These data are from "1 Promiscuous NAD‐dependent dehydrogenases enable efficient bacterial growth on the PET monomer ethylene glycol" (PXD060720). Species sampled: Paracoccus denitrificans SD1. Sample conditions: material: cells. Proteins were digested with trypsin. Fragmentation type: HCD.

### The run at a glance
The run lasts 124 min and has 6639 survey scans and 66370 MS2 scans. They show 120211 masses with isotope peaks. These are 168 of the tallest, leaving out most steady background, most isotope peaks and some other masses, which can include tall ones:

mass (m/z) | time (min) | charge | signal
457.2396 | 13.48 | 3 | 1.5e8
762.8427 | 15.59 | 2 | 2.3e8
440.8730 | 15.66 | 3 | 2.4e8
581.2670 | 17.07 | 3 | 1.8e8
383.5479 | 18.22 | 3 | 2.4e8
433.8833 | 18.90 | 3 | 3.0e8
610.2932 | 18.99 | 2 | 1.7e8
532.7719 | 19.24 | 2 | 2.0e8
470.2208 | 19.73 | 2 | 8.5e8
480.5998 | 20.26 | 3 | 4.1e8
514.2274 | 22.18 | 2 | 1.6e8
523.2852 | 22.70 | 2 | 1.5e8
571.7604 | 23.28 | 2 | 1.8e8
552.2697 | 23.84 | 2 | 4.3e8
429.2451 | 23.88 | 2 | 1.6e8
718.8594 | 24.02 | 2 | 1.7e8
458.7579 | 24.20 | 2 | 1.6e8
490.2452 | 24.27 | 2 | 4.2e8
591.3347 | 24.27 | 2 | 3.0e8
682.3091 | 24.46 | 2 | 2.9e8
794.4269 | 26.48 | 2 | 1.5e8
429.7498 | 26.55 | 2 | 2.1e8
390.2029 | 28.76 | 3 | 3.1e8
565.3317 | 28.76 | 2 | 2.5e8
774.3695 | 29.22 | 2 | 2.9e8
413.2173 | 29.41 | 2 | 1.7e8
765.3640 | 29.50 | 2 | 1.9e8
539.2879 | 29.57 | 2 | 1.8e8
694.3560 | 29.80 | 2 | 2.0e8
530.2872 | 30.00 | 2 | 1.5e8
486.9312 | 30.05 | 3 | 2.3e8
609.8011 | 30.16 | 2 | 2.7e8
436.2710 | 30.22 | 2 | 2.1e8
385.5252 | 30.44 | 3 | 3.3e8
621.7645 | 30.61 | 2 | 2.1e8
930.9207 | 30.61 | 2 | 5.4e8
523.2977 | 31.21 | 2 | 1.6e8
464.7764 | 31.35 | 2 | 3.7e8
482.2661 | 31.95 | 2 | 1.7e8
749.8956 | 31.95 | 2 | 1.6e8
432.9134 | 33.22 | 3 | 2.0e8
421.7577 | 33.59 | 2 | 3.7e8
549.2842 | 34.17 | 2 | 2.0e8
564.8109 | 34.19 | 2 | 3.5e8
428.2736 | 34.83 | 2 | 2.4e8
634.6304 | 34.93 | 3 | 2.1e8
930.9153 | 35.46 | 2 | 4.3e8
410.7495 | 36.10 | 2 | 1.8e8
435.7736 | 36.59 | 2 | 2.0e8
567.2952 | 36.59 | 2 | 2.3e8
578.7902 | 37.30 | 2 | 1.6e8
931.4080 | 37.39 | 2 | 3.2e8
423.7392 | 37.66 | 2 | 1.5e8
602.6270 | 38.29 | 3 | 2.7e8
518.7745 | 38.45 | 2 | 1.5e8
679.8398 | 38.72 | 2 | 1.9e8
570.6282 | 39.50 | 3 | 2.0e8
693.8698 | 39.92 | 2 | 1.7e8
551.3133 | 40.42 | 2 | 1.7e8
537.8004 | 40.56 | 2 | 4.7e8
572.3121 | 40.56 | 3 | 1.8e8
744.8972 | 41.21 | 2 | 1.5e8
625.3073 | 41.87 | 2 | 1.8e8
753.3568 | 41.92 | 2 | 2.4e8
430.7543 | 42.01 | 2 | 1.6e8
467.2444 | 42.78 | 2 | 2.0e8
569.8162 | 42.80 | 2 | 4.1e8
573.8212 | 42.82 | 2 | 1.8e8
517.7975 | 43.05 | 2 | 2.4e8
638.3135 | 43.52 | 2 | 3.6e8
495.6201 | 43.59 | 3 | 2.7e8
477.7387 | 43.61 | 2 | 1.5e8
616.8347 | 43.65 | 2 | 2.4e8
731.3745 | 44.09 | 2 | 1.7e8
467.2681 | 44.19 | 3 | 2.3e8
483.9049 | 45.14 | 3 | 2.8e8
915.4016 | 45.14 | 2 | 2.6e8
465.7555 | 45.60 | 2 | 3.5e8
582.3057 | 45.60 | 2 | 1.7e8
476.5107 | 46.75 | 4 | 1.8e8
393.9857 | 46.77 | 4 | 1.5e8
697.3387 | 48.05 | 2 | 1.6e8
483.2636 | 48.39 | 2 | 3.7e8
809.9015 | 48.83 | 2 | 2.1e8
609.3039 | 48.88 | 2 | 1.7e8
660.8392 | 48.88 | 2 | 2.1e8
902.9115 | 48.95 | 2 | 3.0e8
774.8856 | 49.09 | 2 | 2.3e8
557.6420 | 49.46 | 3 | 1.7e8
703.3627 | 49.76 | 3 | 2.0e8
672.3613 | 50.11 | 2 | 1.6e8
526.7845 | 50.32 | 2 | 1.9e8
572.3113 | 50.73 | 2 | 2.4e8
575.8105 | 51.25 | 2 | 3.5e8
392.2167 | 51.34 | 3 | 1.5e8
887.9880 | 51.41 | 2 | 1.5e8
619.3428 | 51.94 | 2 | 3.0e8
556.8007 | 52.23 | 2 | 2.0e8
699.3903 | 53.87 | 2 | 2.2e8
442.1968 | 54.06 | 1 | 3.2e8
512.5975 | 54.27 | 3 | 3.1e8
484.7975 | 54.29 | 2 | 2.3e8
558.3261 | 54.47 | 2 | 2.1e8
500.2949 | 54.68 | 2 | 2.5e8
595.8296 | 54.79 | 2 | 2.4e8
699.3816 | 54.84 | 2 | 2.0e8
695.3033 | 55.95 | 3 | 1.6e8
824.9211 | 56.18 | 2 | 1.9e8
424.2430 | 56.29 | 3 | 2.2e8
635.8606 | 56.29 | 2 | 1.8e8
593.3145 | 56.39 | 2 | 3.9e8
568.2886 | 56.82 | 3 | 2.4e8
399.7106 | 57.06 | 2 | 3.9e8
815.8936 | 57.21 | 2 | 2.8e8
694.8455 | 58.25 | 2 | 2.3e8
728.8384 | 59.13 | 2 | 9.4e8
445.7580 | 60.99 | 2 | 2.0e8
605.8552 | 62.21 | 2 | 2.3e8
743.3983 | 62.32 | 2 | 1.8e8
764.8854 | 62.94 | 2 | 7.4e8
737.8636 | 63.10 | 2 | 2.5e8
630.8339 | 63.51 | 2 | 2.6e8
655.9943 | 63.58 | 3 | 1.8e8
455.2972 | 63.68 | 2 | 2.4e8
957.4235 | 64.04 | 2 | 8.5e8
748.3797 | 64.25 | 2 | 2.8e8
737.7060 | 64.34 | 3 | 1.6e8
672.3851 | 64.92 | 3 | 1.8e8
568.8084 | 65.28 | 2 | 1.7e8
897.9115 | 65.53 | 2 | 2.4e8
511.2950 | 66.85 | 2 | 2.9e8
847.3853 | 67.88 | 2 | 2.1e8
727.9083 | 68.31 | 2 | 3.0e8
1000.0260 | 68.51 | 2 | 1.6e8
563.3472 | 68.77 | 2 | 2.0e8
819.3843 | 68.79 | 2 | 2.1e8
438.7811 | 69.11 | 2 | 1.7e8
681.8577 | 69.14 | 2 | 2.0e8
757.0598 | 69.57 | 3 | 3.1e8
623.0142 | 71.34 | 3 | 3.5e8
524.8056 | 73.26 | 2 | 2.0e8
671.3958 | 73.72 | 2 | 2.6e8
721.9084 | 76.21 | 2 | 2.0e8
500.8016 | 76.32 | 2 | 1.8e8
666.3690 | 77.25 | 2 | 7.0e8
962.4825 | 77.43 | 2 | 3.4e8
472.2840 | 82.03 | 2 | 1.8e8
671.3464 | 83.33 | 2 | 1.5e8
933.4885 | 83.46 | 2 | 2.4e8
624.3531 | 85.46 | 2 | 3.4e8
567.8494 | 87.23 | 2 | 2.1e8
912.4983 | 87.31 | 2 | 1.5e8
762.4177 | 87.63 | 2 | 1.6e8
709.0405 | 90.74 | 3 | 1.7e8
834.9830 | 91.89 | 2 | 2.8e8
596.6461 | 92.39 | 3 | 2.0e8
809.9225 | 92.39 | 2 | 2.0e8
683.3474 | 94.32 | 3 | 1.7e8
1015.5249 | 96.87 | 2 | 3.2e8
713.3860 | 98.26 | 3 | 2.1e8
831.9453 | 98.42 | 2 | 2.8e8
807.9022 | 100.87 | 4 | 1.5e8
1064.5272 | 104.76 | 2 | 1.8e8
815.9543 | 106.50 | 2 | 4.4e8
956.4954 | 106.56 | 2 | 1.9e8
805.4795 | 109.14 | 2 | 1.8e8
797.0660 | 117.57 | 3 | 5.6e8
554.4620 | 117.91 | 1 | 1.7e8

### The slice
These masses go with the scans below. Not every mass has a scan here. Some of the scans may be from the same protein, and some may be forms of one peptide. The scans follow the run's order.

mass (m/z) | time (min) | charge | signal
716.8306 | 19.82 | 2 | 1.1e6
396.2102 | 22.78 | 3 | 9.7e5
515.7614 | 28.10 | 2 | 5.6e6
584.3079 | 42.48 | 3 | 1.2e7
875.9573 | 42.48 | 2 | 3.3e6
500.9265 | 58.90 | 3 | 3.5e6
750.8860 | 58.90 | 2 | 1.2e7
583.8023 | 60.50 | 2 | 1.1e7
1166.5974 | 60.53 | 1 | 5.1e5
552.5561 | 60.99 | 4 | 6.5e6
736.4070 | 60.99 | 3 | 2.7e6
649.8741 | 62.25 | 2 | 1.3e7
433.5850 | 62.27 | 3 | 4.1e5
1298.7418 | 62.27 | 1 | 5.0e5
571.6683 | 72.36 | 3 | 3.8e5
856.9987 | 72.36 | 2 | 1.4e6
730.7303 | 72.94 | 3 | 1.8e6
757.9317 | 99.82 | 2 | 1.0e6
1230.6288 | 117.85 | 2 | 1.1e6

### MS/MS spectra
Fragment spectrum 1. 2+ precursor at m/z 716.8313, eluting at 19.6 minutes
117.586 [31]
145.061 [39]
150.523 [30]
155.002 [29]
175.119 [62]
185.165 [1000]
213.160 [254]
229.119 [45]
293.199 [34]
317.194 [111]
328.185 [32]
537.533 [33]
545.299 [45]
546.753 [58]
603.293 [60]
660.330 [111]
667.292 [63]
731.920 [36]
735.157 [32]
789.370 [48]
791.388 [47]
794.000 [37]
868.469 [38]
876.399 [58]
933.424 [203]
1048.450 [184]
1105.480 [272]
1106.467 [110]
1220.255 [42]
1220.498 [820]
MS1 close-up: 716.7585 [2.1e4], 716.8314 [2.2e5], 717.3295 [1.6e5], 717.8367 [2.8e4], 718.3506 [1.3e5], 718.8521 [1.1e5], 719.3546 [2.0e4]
Fragment ions: y1 = 175.119, y3 = 317.194, y5 = 545.299, y6 = 660.330, y7 = 789.370, y8 = 876.399, y9 = 933.424, y10 = 1048.450, y11 = 1105.480, y12 = 1220.498, y13++ = 667.292, b2 = 213.160, b3 = 328.185, a2 = 185.165, int GS = 145.061, int ID = 229.119
Call: VIDGN[Deamidated]GSEDEVAAR
Reliability: 0.99
Source protein: Thymidylate kinase (tmk, A1B3Z2)

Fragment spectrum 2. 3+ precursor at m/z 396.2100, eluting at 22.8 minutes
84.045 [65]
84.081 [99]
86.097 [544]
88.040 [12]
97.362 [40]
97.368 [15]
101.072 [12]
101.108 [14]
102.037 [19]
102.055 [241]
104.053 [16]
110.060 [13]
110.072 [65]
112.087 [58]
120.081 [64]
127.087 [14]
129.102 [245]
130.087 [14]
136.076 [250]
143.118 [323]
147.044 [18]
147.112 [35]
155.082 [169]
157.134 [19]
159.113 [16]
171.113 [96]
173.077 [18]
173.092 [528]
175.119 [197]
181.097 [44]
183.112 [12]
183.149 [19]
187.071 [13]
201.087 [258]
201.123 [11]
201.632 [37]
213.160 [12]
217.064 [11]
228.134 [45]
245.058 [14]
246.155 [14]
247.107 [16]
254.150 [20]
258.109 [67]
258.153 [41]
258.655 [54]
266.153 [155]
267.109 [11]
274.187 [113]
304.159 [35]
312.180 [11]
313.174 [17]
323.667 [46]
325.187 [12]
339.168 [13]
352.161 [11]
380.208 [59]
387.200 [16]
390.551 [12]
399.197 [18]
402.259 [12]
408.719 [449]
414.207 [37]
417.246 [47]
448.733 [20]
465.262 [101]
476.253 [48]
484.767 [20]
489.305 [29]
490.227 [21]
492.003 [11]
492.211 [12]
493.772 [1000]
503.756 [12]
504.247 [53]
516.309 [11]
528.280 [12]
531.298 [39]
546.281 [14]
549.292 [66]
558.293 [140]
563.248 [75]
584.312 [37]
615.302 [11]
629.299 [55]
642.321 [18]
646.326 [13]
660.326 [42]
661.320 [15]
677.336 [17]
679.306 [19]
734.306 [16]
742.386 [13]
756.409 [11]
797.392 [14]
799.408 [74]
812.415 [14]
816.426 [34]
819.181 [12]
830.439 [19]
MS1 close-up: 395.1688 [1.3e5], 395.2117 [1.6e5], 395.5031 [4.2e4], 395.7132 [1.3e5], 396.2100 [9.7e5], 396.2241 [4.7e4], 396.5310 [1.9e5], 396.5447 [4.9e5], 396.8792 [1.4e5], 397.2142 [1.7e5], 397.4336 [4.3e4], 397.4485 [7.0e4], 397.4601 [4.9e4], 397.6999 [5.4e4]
Fragment ions: y1 = 175.119, y3 = 402.259, y3++ = 201.632, y4 = 531.298, y4++ = 266.153, y5 = 646.326, y5++ = 323.667, y6++ = 380.208, y7 = 816.426, y7++ = 408.719, y8++ = 465.262, y9++ = 493.772, y10++ = 558.293, b2 = 201.087, b3 = 258.109, y5-NH3 = 629.299, y6-NH3 = 742.386, y7-NH3 = 799.408, y9-H2O++ = 484.767, y10-H2O++ = 549.292, a2 = 173.092, int GI-CO = 143.118, int GI = 171.113, int EG = 187.071, int GIG = 228.134, immonium E-H2O = 84.045, immonium L/I = 86.097, immonium D = 88.040, immonium E = 102.055, immonium R-NH3 = 112.087
Call: AEGIGLDEARR
Reliability: 0.99
Source protein: Short-chain dehydrogenase/reductase SDR (Pden_2349, A1B4J5)

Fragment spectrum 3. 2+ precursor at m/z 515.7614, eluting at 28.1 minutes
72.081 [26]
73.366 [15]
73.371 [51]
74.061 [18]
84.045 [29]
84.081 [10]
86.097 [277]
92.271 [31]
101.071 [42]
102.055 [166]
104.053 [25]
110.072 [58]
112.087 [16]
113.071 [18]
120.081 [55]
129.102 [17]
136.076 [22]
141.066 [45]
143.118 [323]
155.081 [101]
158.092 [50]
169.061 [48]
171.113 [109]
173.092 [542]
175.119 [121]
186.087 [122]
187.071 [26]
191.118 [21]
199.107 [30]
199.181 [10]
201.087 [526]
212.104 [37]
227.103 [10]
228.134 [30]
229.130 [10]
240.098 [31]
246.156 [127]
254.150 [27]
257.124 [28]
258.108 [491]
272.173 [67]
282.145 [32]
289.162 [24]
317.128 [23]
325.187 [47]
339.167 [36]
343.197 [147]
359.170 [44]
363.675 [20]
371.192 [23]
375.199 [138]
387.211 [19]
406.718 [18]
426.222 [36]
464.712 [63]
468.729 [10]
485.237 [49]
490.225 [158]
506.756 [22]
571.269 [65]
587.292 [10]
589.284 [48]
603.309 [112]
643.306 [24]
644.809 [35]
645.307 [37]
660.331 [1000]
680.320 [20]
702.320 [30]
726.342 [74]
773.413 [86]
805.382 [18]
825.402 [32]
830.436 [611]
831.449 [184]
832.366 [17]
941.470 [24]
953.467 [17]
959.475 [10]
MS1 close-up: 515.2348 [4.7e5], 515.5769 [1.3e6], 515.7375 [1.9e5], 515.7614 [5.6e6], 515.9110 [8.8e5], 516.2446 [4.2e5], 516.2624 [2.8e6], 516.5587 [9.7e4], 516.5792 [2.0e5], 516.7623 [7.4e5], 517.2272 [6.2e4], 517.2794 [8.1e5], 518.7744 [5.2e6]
Relative to scan 2, this peptide measures about 156.10 Da lighter. Shared peaks include that scan's b2, b3 and y1. Moved by the same mass, divided by the ion's charge: scan 2's y3 to 246.156 (y2 here), y4 to 375.199 (y3 here), y5 to 490.225 (y4 here), y7 to 660.331 (y6 here), y8++ to 387.211 (y7++ here).
Fragment ions: y1 = 175.119, y2 = 246.156, y3 = 375.199, y4 = 490.225, y5 = 603.309, y6 = 660.331, y7 = 773.413, y7++ = 387.211, y8 = 830.436, y9 = 959.475, b2 = 201.087, b3 = 258.108, b4 = 371.192, y1-NH3 = 158.092, y2-NH3 = 229.130, y6-NH3 = 643.306, y8-H2O++ = 406.718, y9-H2O = 941.470, b3-H2O = 240.098, a2 = 173.092, a4 = 343.197, prec-H2O++ = 506.756, int GI-CO = 143.118, int EG-H2O = 169.061, int GI = 171.113, int EG = 187.071, int GIG = 228.134, immonium E-H2O = 84.045, immonium L/I = 86.097, immonium E = 102.055, immonium R-NH3 = 112.087
Call: AEGIGLDEAR
Reliability: 0.99
Source protein: Short-chain dehydrogenase/reductase SDR (Pden_2349, A1B4J5)
Probably co-isolated: ANAFGMQVHYHNR (3+, m/z 515.58): b2 = 186.087, b3 = 257.124, y2 = 289.162, y3 = 426.222, y4 = 589.284, y5 = 726.342, y7 = 953.467

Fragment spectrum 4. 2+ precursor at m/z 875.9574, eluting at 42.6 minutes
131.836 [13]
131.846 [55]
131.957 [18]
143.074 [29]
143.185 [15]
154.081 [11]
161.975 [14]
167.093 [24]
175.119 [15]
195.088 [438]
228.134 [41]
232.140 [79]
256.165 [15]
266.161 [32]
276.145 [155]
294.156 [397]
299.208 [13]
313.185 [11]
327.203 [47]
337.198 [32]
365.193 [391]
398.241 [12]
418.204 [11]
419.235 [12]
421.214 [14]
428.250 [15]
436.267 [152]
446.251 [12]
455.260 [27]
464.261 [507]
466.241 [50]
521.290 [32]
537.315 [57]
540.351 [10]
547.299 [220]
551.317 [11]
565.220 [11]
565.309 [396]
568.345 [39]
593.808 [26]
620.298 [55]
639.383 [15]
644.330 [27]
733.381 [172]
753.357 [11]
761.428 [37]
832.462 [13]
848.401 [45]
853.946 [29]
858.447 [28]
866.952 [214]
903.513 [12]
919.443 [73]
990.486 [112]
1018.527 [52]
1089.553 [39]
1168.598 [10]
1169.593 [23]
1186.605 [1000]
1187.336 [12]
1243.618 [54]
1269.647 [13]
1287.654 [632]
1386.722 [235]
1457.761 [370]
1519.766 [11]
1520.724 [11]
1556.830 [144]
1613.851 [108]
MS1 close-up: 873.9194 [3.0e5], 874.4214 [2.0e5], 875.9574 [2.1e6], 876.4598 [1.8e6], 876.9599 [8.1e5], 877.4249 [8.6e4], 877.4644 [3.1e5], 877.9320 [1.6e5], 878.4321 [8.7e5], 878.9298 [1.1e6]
Fragment ions: y1 = 175.119, y2 = 232.140, y4 = 418.204, y6 = 620.298, y7 = 733.381, y8 = 848.401, y9 = 919.443, y10 = 990.486, y11 = 1089.553, y12 = 1186.605, y12++ = 593.808, y13 = 1287.654, y13++ = 644.330, y14 = 1386.722, y15 = 1457.761, y16 = 1556.830, y17 = 1613.851, b2 = 195.088, b3 = 294.156, b4 = 365.193, b5 = 464.261, b6 = 565.309, b8 = 761.428, b9 = 832.462, b10 = 903.513, b11 = 1018.527, b16 = 1519.766, y12-H2O = 1168.598, y13-H2O = 1269.647, b3-H2O = 276.145, b5-H2O = 446.251, b6-H2O = 547.299, a2 = 167.093, a3 = 266.161, a4 = 337.198, a5 = 436.267, a6 = 537.315, prec-H2O++ = 866.952, int GVA = 228.134, int GVAV = 327.203
Call: HGVAVTPVAADITTGEGR
Reliability: 0.99
Source protein: Short-chain dehydrogenase/reductase SDR (Pden_2349, A1B4J5)

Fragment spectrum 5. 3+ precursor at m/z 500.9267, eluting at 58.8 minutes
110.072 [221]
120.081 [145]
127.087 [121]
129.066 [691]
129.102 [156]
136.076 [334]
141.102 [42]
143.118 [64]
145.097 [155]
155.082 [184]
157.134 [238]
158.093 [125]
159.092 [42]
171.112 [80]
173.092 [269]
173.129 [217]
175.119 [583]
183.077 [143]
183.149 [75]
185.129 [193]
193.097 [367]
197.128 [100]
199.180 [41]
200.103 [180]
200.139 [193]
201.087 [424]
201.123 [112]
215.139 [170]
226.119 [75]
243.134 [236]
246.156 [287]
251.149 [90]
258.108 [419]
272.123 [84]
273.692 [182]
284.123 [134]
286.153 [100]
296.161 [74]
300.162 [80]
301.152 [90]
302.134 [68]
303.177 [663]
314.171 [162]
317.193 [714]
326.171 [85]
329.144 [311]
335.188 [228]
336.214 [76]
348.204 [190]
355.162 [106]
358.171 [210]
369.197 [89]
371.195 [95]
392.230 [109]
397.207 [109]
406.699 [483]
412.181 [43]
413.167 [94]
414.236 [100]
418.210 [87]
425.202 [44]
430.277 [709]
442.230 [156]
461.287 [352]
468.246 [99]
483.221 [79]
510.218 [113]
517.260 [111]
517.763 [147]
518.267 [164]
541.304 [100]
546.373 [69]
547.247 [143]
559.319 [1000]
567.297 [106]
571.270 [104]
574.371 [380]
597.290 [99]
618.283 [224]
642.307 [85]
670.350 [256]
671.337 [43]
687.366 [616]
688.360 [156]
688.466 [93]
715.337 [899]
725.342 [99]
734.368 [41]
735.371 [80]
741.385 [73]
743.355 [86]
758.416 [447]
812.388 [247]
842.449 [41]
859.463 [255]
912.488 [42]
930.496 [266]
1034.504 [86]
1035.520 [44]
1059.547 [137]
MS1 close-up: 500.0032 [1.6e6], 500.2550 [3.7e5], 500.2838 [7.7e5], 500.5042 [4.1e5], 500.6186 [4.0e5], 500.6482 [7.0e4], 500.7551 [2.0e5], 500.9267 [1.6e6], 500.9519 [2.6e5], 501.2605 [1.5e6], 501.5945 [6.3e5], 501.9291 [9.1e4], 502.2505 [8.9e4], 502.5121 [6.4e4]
Fragment ions: y1 = 175.119, y2 = 246.156, y3 = 317.193, y4 = 430.277, y5 = 559.319, y7 = 758.416, y8 = 859.463, y9 = 930.496, y10 = 1059.547, b2 = 129.066, b3 = 258.108, b4 = 329.144, b5 = 442.230, b6 = 571.270, b7 = 642.307, b8 = 743.355, y1-NH3 = 158.093, y5-H2O = 541.304, y6-NH3 = 670.350, y6-H2O++ = 335.188, y7-NH3 = 741.385, y7-NH3++ = 371.195, y9-H2O = 912.488, b8-H2O = 725.342, a4 = 301.152, a5 = 414.236, int AT-CO = 145.097, int AT-H2O = 155.082, int AL-CO = 157.134, int AT = 173.092, int AE-H2O = 183.077, int AL = 185.129, int AQ = 200.103, int AE = 201.087, int LE-CO = 215.139, int LE = 243.134, int AEA = 272.123, int EAT-H2O = 284.123, int EAL-H2O = 296.161, int EAT = 302.134, int EAL = 314.171
Call: GAEALEATAQEIAAR
Reliability: 0.99
Source protein: Short-chain dehydrogenase/reductase SDR (Pden_2349, A1B4J5)

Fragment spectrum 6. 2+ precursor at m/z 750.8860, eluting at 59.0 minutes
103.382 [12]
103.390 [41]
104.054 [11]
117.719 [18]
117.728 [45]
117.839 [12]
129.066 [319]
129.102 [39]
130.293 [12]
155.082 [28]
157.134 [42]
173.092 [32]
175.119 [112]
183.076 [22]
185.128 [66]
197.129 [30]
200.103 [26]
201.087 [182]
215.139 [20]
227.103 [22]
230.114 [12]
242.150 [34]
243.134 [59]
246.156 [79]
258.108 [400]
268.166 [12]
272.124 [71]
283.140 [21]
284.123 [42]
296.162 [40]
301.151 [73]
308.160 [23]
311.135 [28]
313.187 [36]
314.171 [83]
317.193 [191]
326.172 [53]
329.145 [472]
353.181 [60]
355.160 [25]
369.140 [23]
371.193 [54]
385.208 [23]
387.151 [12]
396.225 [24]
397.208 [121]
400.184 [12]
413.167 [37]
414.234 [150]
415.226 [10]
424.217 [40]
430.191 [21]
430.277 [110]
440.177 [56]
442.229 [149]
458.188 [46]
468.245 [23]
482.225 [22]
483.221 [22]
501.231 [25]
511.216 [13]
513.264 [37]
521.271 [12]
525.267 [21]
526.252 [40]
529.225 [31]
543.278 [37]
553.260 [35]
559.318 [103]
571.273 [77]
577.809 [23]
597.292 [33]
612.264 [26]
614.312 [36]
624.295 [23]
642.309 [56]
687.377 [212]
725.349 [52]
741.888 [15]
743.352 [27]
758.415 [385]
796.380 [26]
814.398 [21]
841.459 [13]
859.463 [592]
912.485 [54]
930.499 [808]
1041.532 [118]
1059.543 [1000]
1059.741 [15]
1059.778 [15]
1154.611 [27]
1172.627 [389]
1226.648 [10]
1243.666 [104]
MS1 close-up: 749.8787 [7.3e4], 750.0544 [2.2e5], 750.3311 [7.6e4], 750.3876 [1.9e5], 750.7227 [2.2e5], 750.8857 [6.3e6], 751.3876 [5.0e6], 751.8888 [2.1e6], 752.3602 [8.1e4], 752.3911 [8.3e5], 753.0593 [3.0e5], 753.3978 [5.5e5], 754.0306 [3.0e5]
Same neutral mass as scan 5, in a different charge state and at about the same time. The peaks in common include that scan's y2, y3, y4, y5, y7, y8, y9 and y10.
Fragment ions: y1 = 175.119, y2 = 246.156, y3 = 317.193, y4 = 430.277, y5 = 559.318, y6 = 687.377, y7 = 758.415, y8 = 859.463, y9 = 930.499, y10 = 1059.543, y11 = 1172.627, y12 = 1243.666, b2 = 129.066, b3 = 258.108, b4 = 329.145, b5 = 442.229, b6 = 571.273, b7 = 642.309, b8 = 743.352, b9 = 814.398, y8-H2O = 841.459, y9-H2O = 912.485, y10-H2O = 1041.532, y10-H2O++ = 521.271, y11-H2O = 1154.611, y11-H2O++ = 577.809, y12-NH3 = 1226.648, b4-H2O = 311.135, b5-H2O = 424.217, b6-H2O = 553.260, b7-H2O = 624.295, b8-H2O = 725.349, b9-H2O = 796.380, a3 = 230.114, a4 = 301.151, a5 = 414.234, a6 = 543.278, a7 = 614.312, prec-H2O++ = 741.888, int AT-H2O = 155.082, int AL-CO = 157.134, int AT = 173.092, int AE-H2O = 183.076, int AL = 185.128, int AQ = 200.103, int AE = 201.087, int LE-CO = 215.139, int LE = 243.134, int AEA = 272.124, int EAL-H2O = 296.162, int EAL = 314.171, int QEI-H2O = 353.181, int QEI = 371.193, int AEAL = 385.208, int TAQE = 430.191
Call: GAEALEATAQEIAAR
Reliability: 0.99
Source protein: Short-chain dehydrogenase/reductase SDR (Pden_2349, A1B4J5)

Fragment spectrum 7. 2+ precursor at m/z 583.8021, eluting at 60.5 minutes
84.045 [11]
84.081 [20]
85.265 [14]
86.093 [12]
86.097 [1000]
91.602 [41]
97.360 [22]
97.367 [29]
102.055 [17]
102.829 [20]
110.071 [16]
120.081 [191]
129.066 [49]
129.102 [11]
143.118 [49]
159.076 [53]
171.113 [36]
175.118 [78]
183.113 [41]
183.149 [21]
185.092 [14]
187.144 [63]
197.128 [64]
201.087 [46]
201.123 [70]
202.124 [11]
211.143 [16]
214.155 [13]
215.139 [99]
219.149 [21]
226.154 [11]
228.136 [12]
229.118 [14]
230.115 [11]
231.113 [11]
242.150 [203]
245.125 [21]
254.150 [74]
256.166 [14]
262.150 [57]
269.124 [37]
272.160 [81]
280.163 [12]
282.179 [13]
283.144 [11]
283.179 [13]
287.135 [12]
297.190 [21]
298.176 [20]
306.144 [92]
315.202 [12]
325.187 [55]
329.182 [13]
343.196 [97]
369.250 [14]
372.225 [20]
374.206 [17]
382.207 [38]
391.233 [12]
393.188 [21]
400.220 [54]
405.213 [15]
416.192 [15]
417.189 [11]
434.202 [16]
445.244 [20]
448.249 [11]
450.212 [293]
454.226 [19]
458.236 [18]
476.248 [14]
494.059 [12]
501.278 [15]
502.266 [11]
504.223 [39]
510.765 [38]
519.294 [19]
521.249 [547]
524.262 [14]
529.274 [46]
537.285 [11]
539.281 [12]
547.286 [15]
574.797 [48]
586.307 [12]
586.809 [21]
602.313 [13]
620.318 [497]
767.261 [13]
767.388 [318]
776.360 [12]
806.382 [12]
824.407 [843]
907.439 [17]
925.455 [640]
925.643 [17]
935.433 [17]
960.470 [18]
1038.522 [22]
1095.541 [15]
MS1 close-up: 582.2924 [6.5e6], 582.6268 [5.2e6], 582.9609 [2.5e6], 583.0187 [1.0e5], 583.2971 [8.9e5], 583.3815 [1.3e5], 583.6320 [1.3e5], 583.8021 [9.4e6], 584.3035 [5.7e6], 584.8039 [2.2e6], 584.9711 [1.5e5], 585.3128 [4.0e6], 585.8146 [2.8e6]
Fragment ions: y1 = 175.118, y2 = 262.150, y3 = 393.188, y4 = 450.212, y5 = 521.249, y6 = 620.318, y7 = 767.388, y8 = 824.407, y9 = 925.455, b2 = 129.066, b3 = 242.150, b4 = 343.196, b5 = 400.220, b6 = 547.286, y2-NH3 = 245.125, y5-NH3 = 504.223, y9-H2O = 907.439, y9-H2O++ = 454.226, y10-H2O++ = 510.765, y11-H2O++ = 539.281, b4-H2O = 325.187, b5-H2O = 382.207, b6-H2O = 529.274, a3 = 214.155, a4 = 315.202, a5 = 372.225, a6 = 519.294, prec-H2O++ = 574.797, int GL-CO = 143.118, int TG = 159.076, int GL = 171.113, int LT-CO = 187.144, int LT-H2O = 197.128, int LT = 215.139, int GLT-H2O = 254.150, int GLT = 272.160, int TGF = 306.144, int GLTG = 329.182, int TGFV = 405.213, immonium L/I = 86.097, immonium F = 120.081
Call: AGLTGFVAGMSR
Reliability: 0.99
Source protein: Short-chain dehydrogenase/reductase SDR (Pden_2349, A1B4J5)

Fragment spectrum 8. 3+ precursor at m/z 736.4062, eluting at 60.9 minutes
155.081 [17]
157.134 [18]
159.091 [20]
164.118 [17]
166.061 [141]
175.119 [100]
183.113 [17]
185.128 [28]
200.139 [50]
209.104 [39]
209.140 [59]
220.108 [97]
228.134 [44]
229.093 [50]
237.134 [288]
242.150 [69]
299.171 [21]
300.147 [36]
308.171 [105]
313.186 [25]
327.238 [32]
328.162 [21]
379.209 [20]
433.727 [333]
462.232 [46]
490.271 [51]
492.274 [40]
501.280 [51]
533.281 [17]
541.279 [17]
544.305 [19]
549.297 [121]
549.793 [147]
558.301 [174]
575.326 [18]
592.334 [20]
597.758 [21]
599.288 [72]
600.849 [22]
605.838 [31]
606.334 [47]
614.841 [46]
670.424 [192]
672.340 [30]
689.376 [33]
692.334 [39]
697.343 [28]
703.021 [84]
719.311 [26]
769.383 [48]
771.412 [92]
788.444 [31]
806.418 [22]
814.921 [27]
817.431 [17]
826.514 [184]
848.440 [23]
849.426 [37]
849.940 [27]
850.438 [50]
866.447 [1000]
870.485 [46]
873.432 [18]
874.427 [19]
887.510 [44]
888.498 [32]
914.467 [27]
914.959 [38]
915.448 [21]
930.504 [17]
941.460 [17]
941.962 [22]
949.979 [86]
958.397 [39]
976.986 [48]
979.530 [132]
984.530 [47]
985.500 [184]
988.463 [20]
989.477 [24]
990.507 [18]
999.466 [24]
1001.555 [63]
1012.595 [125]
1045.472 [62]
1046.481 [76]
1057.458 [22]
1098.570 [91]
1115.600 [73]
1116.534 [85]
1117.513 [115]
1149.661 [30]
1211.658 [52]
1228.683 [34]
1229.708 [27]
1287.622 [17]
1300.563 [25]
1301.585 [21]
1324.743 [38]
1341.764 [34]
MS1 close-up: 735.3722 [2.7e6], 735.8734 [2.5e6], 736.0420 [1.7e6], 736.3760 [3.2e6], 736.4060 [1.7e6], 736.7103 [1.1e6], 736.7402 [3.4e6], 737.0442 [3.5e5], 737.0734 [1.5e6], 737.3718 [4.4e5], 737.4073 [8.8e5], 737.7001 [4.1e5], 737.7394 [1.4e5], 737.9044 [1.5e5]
Fragment ions: y1 = 175.119, y4 = 462.232, y5 = 599.288, y5++ = 300.147, y7 = 769.383, y8 = 866.447, y8++ = 433.727, y9 = 979.530, y9++ = 490.271, b2 = 228.134, b3 = 299.171, b5 = 533.281, b7 = 689.376, b8 = 788.444, b9 = 887.510, b10 = 1001.555, b10++ = 501.280, b11 = 1115.600, b11++ = 558.301, b12 = 1228.683, b12++ = 614.841, b13 = 1341.764, y8-H2O = 848.440, y8-NH3 = 849.426, b7-NH3 = 672.340, b8-NH3 = 771.412, b9-NH3 = 870.485, b10-NH3 = 984.530, b10-H2O++ = 492.274, b11-NH3 = 1098.570, b11-H2O++ = 549.297, b11-NH3++ = 549.793, b12-NH3 = 1211.658, b12-H2O++ = 605.838, b12-NH3++ = 606.334, b13-NH3 = 1324.743, a2 = 200.139, int PG = 155.081, int HA = 209.104, int NN = 229.093, int VVN = 313.186, int VNN = 328.162
Call: QVAPHGVVVNNLLPGIHATDR
Reliability: 0.99
Source protein: Short-chain dehydrogenase/reductase SDR (Pden_2349, A1B4J5)
Probably co-isolated: VHAAEASYNNHWGVPLTLAR (3+, m/z 736.04): b2 = 237.134, b3 = 308.171, b4 = 379.209, y6 = 670.424, y8 = 826.514, y9 = 1012.595

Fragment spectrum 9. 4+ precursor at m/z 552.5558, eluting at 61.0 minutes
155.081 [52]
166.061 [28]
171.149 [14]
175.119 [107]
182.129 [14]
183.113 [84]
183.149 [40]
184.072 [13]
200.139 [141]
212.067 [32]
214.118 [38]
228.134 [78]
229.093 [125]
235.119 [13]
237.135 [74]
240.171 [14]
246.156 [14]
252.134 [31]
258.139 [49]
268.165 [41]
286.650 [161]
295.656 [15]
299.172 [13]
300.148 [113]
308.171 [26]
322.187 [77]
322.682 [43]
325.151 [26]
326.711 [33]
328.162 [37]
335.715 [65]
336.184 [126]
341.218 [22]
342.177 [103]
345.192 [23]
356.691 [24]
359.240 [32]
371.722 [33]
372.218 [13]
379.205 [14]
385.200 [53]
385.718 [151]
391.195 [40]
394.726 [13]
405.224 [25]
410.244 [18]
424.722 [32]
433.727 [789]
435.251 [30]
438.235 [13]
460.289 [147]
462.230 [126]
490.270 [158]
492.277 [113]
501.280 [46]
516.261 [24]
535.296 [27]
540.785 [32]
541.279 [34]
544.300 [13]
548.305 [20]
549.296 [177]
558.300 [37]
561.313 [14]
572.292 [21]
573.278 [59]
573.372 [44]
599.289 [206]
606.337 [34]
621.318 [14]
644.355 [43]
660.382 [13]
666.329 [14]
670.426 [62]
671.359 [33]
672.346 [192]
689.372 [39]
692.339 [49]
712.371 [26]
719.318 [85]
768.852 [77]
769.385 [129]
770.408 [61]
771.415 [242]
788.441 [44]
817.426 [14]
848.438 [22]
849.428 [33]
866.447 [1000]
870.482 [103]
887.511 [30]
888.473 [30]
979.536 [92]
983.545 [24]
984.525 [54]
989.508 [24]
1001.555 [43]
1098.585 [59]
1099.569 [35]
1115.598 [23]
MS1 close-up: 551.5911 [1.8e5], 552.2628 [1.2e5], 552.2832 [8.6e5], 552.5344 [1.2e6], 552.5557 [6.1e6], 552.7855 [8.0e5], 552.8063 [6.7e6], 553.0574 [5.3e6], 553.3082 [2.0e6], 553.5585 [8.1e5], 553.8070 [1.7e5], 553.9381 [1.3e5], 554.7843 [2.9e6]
The same neutral mass as scan 8, in a different charge state and at about the same time. The peaks in common include that scan's y4, y5, y5++, y7, y8, y8++, y9 and y9++.
Fragment ions: y1 = 175.119, y3 = 391.195, y4 = 462.230, y5 = 599.289, y5++ = 300.148, y6 = 712.371, y6++ = 356.691, y7 = 769.385, y7++ = 385.200, y8 = 866.447, y8++ = 433.727, y9 = 979.536, y9++ = 490.270, b2 = 228.134, b3 = 299.172, b6++ = 295.656, b7 = 689.372, b7++ = 345.192, b8 = 788.441, b8++ = 394.726, b9 = 887.511, b10 = 1001.555, b10++ = 501.280, b11 = 1115.598, b11++ = 558.300, b18+++ = 606.337, y8-H2O = 848.438, y8-NH3 = 849.428, y8-H2O++ = 424.722, b5-NH3 = 516.261, b5-H2O++ = 258.139, b6-H2O = 572.292, b6-NH3 = 573.278, b6-H2O++ = 286.650, b7-H2O = 671.359, b7-NH3 = 672.346, b7-H2O++ = 336.184, b8-NH3 = 771.415, b8-H2O++ = 385.718, b9-NH3 = 870.482, b9-H2O++ = 435.251, b10-H2O = 983.545, b10-NH3 = 984.525, b10-H2O++ = 492.277, b11-NH3 = 1098.585, b11-H2O++ = 549.296, a2 = 200.139, prec-NH3++++ = 548.305, int PG = 155.081, int VN = 214.118, int NN = 229.093, int PH = 235.119, int VAP = 268.165, int GIH = 308.171, int IHA = 322.187, int VNN = 328.162, int NLL = 341.218, int NNL = 342.177, int VAPH = 405.224
Call: QVAPHGVVVNNLLPGIHATDR
Reliability: 0.99
Source protein: Short-chain dehydrogenase/reductase SDR (Pden_2349, A1B4J5)

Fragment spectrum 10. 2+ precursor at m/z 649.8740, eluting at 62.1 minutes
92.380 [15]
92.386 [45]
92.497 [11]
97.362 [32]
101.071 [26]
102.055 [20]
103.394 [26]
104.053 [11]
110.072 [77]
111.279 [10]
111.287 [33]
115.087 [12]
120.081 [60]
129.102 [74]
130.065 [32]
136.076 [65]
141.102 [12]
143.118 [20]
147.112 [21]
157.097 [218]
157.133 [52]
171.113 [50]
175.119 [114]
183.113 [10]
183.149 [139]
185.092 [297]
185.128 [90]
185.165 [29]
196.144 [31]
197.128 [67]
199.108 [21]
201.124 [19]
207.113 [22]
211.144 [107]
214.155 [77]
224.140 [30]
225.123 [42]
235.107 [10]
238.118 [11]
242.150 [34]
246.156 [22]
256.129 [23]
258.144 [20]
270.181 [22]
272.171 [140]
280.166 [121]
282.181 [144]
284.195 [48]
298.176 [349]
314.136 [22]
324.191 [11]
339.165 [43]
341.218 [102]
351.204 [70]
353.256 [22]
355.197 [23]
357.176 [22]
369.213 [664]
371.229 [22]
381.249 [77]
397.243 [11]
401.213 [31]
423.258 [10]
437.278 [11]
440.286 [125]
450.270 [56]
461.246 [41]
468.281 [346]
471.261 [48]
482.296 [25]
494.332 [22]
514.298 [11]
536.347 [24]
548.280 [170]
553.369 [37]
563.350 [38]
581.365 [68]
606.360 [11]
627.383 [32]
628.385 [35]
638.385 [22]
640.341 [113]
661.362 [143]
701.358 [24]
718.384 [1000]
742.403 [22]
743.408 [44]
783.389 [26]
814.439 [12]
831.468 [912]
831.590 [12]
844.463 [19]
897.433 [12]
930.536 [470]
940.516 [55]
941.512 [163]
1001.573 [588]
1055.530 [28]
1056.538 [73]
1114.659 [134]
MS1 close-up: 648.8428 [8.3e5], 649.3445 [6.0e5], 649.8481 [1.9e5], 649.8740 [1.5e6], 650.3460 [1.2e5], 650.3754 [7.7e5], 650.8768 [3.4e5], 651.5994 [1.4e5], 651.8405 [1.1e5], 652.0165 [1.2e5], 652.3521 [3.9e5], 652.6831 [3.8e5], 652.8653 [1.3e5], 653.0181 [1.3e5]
Fragment ions: y1 = 175.119, y2 = 246.156, y4 = 461.246, y5 = 548.280, y6 = 661.362, y7 = 718.384, y8 = 831.468, y9 = 930.536, y10 = 1001.573, y11 = 1114.659, y12++ = 606.360, b2 = 185.092, b3 = 298.176, b4 = 369.213, b5 = 468.281, b6 = 581.365, b7 = 638.385, y7-NH3 = 701.358, y8-NH3 = 814.439, b3-H2O = 280.166, b4-H2O = 351.204, b5-H2O = 450.270, b6-H2O = 563.350, a2 = 157.097, a3 = 270.181, a4 = 341.218, a5 = 440.286, a6 = 553.369, int AV-CO = 143.118, int IA-CO = 157.133, int AV = 171.113, int LS-H2O = 183.113, int PI-CO = 183.149, int IA = 185.128, int LS = 201.124, int PI = 211.144, int GLS = 258.144, int PIA = 282.181, int IAV = 284.195, int LGLS = 371.229, int PIAV = 381.249, int PIAVL = 494.332
Call: SPIAVLGLSNTAR
Reliability: 0.99
Source protein: Short-chain dehydrogenase/reductase SDR (Pden_2349, A1B4J5)
Probably co-isolated: QLDPTDLIEPR (2+, m/z 648.84): b2 = 242.150, y2 = 272.171, b3 = 357.176, y3 = 401.213, y4 = 514.298, y5 = 627.383, b7 = 783.389, y9 = 1055.530

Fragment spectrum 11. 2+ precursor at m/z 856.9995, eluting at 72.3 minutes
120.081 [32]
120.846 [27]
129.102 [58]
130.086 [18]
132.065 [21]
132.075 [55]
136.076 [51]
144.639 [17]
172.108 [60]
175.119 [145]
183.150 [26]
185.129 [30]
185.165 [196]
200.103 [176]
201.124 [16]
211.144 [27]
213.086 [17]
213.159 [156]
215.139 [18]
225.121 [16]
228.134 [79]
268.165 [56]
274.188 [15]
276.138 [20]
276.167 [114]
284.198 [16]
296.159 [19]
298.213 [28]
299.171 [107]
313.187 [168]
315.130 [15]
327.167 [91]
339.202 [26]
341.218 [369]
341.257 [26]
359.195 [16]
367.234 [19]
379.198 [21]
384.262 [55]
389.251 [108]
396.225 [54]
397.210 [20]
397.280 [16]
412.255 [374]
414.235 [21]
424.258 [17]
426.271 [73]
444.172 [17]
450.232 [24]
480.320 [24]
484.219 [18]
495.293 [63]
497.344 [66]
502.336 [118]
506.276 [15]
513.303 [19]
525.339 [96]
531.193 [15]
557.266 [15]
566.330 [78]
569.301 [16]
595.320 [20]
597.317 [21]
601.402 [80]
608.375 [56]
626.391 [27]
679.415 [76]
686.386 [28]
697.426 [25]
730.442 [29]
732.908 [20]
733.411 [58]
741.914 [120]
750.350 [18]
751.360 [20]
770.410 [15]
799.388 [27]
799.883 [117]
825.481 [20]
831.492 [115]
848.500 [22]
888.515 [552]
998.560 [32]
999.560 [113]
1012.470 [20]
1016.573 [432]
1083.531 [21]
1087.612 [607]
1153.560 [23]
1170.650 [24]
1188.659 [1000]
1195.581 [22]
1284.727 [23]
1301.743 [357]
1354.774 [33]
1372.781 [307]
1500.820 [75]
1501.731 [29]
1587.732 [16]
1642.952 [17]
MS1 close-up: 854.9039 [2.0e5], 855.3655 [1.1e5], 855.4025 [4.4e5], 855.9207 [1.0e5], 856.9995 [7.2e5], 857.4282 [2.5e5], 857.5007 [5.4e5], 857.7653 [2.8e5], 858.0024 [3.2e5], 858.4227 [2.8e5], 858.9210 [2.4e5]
Fragment ions: y1 = 175.119, y2 = 276.167, y3 = 389.251, y4 = 502.336, y5 = 601.402, y6 = 730.442, y7 = 831.492, y8 = 888.515, y9 = 1016.573, y10 = 1087.612, y11 = 1188.659, y12 = 1301.743, y13 = 1372.781, b2 = 213.159, b3 = 341.218, b4 = 412.255, b5 = 525.339, b6 = 626.391, b7 = 697.426, b8 = 825.481, y9-H2O = 998.560, y11-H2O = 1170.650, y12-NH3 = 1284.727, y13-H2O = 1354.774, y14-H2O++ = 741.914, b6-H2O = 608.375, b7-H2O = 679.415, a2 = 185.165, a4 = 384.262, a5 = 497.344, int QA-CO = 172.108, int AL = 185.129, int QA = 200.103, int LT = 215.139, int VQ = 228.134, int VQA = 299.171, int QAL = 313.187, int QALT = 414.235
Call: LVQALTAQGTEVLLTR
Reliability: 0.99
Source protein: Thymidylate kinase (tmk, A1B3Z2)

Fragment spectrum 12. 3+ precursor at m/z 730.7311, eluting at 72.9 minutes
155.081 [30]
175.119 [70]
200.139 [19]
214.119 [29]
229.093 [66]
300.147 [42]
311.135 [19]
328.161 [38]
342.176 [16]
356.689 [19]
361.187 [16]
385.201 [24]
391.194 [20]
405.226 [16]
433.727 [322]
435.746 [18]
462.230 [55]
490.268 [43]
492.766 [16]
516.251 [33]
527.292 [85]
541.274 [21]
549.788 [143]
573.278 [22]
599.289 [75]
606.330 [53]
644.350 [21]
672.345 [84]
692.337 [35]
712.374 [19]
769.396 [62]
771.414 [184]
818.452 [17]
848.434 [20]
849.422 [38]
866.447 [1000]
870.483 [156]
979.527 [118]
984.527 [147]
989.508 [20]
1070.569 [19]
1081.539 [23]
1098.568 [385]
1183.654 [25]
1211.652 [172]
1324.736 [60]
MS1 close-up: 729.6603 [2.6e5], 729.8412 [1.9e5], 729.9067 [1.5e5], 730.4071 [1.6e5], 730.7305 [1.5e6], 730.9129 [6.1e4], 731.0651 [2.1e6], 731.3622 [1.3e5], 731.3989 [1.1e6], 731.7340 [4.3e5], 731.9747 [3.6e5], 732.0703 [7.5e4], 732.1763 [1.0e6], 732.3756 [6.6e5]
Against scan 9, this peptide measures about 17.02 Da lighter. Recurring here: scan 9's y6, y6++, y7, y7++, y8, y8++, y9 and y9++. Shifted by that mass, divided by the ion's charge: that scan's b7 to 672.345, b8 to 771.414, b9 to 870.483, b10 to 984.527, b10++ to 492.766.
Fragment ions: y1 = 175.119, y3 = 391.194, y4 = 462.230, y5 = 599.289, y5++ = 300.147, y6 = 712.374, y6++ = 356.689, y7 = 769.396, y7++ = 385.201, y8 = 866.447, y8++ = 433.727, y9 = 979.527, y9++ = 490.268, b5 = 516.251, b6 = 573.278, b7 = 672.345, b8 = 771.414, b9 = 870.483, b9++ = 435.746, b10 = 984.527, b10++ = 492.766, b11 = 1098.568, b11++ = 549.788, b12 = 1211.652, b12++ = 606.330, b13 = 1324.736, y8-H2O = 848.434, y8-NH3 = 849.422, b4-H2O = 361.187, b7-NH3++ = 328.161, b11-NH3 = 1081.539, b11-NH3++ = 541.274, a7 = 644.350, a11 = 1070.569, a12 = 1183.654, int PG = 155.081, int VN = 214.119, int NN = 229.093, int NNL = 342.176, int VAPH = 405.226
Call: [Gln->pyro-Glu]-QVAPHGVVVNNLLPGIHATDR
Reliability: 0.99
Source protein: Short-chain dehydrogenase/reductase SDR (Pden_2349, A1B4J5)

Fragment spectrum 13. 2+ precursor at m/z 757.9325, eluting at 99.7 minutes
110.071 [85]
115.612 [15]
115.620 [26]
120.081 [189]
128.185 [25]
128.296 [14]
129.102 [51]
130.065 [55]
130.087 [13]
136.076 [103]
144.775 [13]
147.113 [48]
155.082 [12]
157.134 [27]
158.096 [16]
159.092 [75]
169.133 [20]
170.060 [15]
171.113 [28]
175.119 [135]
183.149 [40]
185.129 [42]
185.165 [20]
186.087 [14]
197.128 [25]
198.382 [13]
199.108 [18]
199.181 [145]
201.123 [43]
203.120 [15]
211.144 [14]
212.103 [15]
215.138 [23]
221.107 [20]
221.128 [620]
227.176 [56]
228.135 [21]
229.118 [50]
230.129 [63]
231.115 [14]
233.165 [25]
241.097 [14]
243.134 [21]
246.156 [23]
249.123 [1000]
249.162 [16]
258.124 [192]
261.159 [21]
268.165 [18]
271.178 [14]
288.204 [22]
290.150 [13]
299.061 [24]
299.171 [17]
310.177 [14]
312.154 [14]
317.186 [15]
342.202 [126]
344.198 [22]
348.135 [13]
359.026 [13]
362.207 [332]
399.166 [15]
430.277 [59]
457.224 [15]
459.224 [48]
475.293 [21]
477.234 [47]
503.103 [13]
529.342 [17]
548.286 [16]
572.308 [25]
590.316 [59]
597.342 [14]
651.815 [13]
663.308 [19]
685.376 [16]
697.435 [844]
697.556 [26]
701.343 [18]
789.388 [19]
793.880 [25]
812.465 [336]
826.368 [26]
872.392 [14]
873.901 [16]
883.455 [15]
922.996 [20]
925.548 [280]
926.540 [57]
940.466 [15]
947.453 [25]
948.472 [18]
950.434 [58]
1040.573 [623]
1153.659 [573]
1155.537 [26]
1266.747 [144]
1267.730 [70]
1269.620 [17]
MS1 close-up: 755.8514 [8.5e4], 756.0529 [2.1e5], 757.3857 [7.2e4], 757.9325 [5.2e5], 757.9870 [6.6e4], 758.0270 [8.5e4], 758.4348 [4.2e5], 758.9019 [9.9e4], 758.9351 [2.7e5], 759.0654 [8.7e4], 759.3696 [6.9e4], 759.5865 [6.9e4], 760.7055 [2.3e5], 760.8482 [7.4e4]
Fragment ions: y1 = 175.119, y2 = 246.156, y4 = 430.277, y5 = 529.342, y7 = 697.435, y8 = 812.465, y9 = 925.548, y10 = 1040.573, y11 = 1153.659, y12 = 1266.747, b2 = 249.123, b3 = 362.207, b4 = 475.293, b5 = 590.316, b2-H2O = 231.115, b3-H2O = 344.198, b5-H2O = 572.308, a2 = 221.128, int AL-CO = 157.134, int AV = 171.113, int AL = 185.129, int II-CO = 199.181, int ID-CO = 201.123, int II = 227.176, int ID = 229.118, int FI-CO = 233.165, int FI = 261.159, int PAV = 268.165, int IID = 342.202, immonium F = 120.081
Call: TFIIDIDPAVALAR
Reliability: 0.99
Source protein: Thymidylate kinase (tmk, A1B3Z2)

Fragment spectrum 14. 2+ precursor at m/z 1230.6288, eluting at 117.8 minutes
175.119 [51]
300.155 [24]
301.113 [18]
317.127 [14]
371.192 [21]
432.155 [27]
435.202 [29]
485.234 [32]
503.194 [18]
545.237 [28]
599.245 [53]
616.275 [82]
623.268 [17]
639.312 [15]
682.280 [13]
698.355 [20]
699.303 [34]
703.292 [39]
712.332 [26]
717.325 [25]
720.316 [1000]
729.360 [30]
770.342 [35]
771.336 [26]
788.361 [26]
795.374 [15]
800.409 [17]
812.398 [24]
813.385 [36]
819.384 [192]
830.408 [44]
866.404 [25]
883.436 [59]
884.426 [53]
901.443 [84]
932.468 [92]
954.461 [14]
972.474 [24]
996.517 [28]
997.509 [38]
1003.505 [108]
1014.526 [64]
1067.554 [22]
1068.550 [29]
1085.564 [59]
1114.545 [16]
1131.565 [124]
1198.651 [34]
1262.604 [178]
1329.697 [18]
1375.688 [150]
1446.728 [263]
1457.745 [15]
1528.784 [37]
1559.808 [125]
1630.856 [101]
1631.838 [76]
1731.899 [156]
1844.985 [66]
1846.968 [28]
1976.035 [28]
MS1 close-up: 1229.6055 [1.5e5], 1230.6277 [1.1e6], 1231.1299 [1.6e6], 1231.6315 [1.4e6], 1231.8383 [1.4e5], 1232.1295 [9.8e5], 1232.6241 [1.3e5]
Fragment ions: y1 = 175.119, y3 = 435.202, y5 = 623.268, y6 = 720.316, y7 = 819.384, y8 = 932.468, y9 = 1003.505, y10 = 1131.565, y11 = 1262.604, y12 = 1375.688, y13 = 1446.728, y14 = 1559.808, y15 = 1630.856, y16 = 1731.899, y17 = 1844.985, y18 = 1976.035, b3 = 300.155, b4 = 371.192, b5 = 485.234, b6 = 616.275, b7 = 729.360, b8 = 830.408, b9 = 901.443, b10 = 1014.526, b11 = 1085.564, b12 = 1198.651, b13 = 1329.697, b14 = 1457.745, b15 = 1528.784, y6-NH3 = 703.292, y10-NH3 = 1114.545, b6-NH3 = 599.245, b7-NH3 = 712.332, b8-H2O = 812.398, b8-NH3 = 813.385, b9-H2O = 883.436, b9-NH3 = 884.426, b10-H2O = 996.517, b10-NH3 = 997.509, b11-H2O = 1067.554, int DAN = 301.113, int ANM = 317.127, int DANM = 432.155, b11-H2O isotope = 1068.550
Call: AIDANMLTAIALMQALVPGMMER
Reliability: 0.99
Source protein: Short-chain dehydrogenase/reductase SDR (Pden_2349, A1B4J5)

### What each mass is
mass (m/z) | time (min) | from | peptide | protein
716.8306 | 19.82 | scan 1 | VIDGN[Deamidated]GSEDEVAAR | tmk
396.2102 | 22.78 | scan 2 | AEGIGLDEARR | Short-chain dehydrogenase/reductase SDR (A1B4J5)
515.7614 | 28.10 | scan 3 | AEGIGLDEAR | Short-chain dehydrogenase/reductase SDR (A1B4J5)
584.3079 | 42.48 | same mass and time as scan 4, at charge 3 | HGVAVTPVAADITTGEGR | Short-chain dehydrogenase/reductase SDR (A1B4J5)
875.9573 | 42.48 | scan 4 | HGVAVTPVAADITTGEGR | Short-chain dehydrogenase/reductase SDR (A1B4J5)
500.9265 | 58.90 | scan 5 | GAEALEATAQEIAAR | Short-chain dehydrogenase/reductase SDR (A1B4J5)
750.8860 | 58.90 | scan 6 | GAEALEATAQEIAAR | Short-chain dehydrogenase/reductase SDR (A1B4J5)
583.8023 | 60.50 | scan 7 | AGLTGFVAGMSR | Short-chain dehydrogenase/reductase SDR (A1B4J5)
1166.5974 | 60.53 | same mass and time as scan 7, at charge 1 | AGLTGFVAGMSR | Short-chain dehydrogenase/reductase SDR (A1B4J5)
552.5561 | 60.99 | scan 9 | QVAPHGVVVNNLLPGIHATDR | Short-chain dehydrogenase/reductase SDR (A1B4J5)
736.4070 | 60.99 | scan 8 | QVAPHGVVVNNLLPGIHATDR | Short-chain dehydrogenase/reductase SDR (A1B4J5)
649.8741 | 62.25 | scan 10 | SPIAVLGLSNTAR | Short-chain dehydrogenase/reductase SDR (A1B4J5)
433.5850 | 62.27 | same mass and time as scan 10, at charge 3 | SPIAVLGLSNTAR | Short-chain dehydrogenase/reductase SDR (A1B4J5)
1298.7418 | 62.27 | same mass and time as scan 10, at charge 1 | SPIAVLGLSNTAR | Short-chain dehydrogenase/reductase SDR (A1B4J5)
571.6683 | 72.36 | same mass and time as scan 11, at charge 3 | LVQALTAQGTEVLLTR | tmk
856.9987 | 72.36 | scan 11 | LVQALTAQGTEVLLTR | tmk
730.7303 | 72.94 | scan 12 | [Gln->pyro-Glu]-QVAPHGVVVNNLLPGIHATDR | Short-chain dehydrogenase/reductase SDR (A1B4J5)
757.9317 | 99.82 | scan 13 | TFIIDIDPAVALAR | tmk
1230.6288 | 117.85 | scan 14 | AIDANMLTAIALMQALVPGMMER | Short-chain dehydrogenase/reductase SDR (A1B4J5)

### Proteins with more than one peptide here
- Scans 1, 11 and 13: 3 peptides of Thymidylate kinase (tmk, A1B3Z2). These scans cover residues 20-35, 128-141 and 180-193 of its 199 residues.
- Scans 2, 3, 4, 5, 6, 7, 8, 9, 10, 12 and 14: 8 peptides of Short-chain dehydrogenase/reductase SDR (Pden_2349, A1B4J5). These scans cover residues 40-72, 109-131, 146-191 and 202-212 of its 260 residues.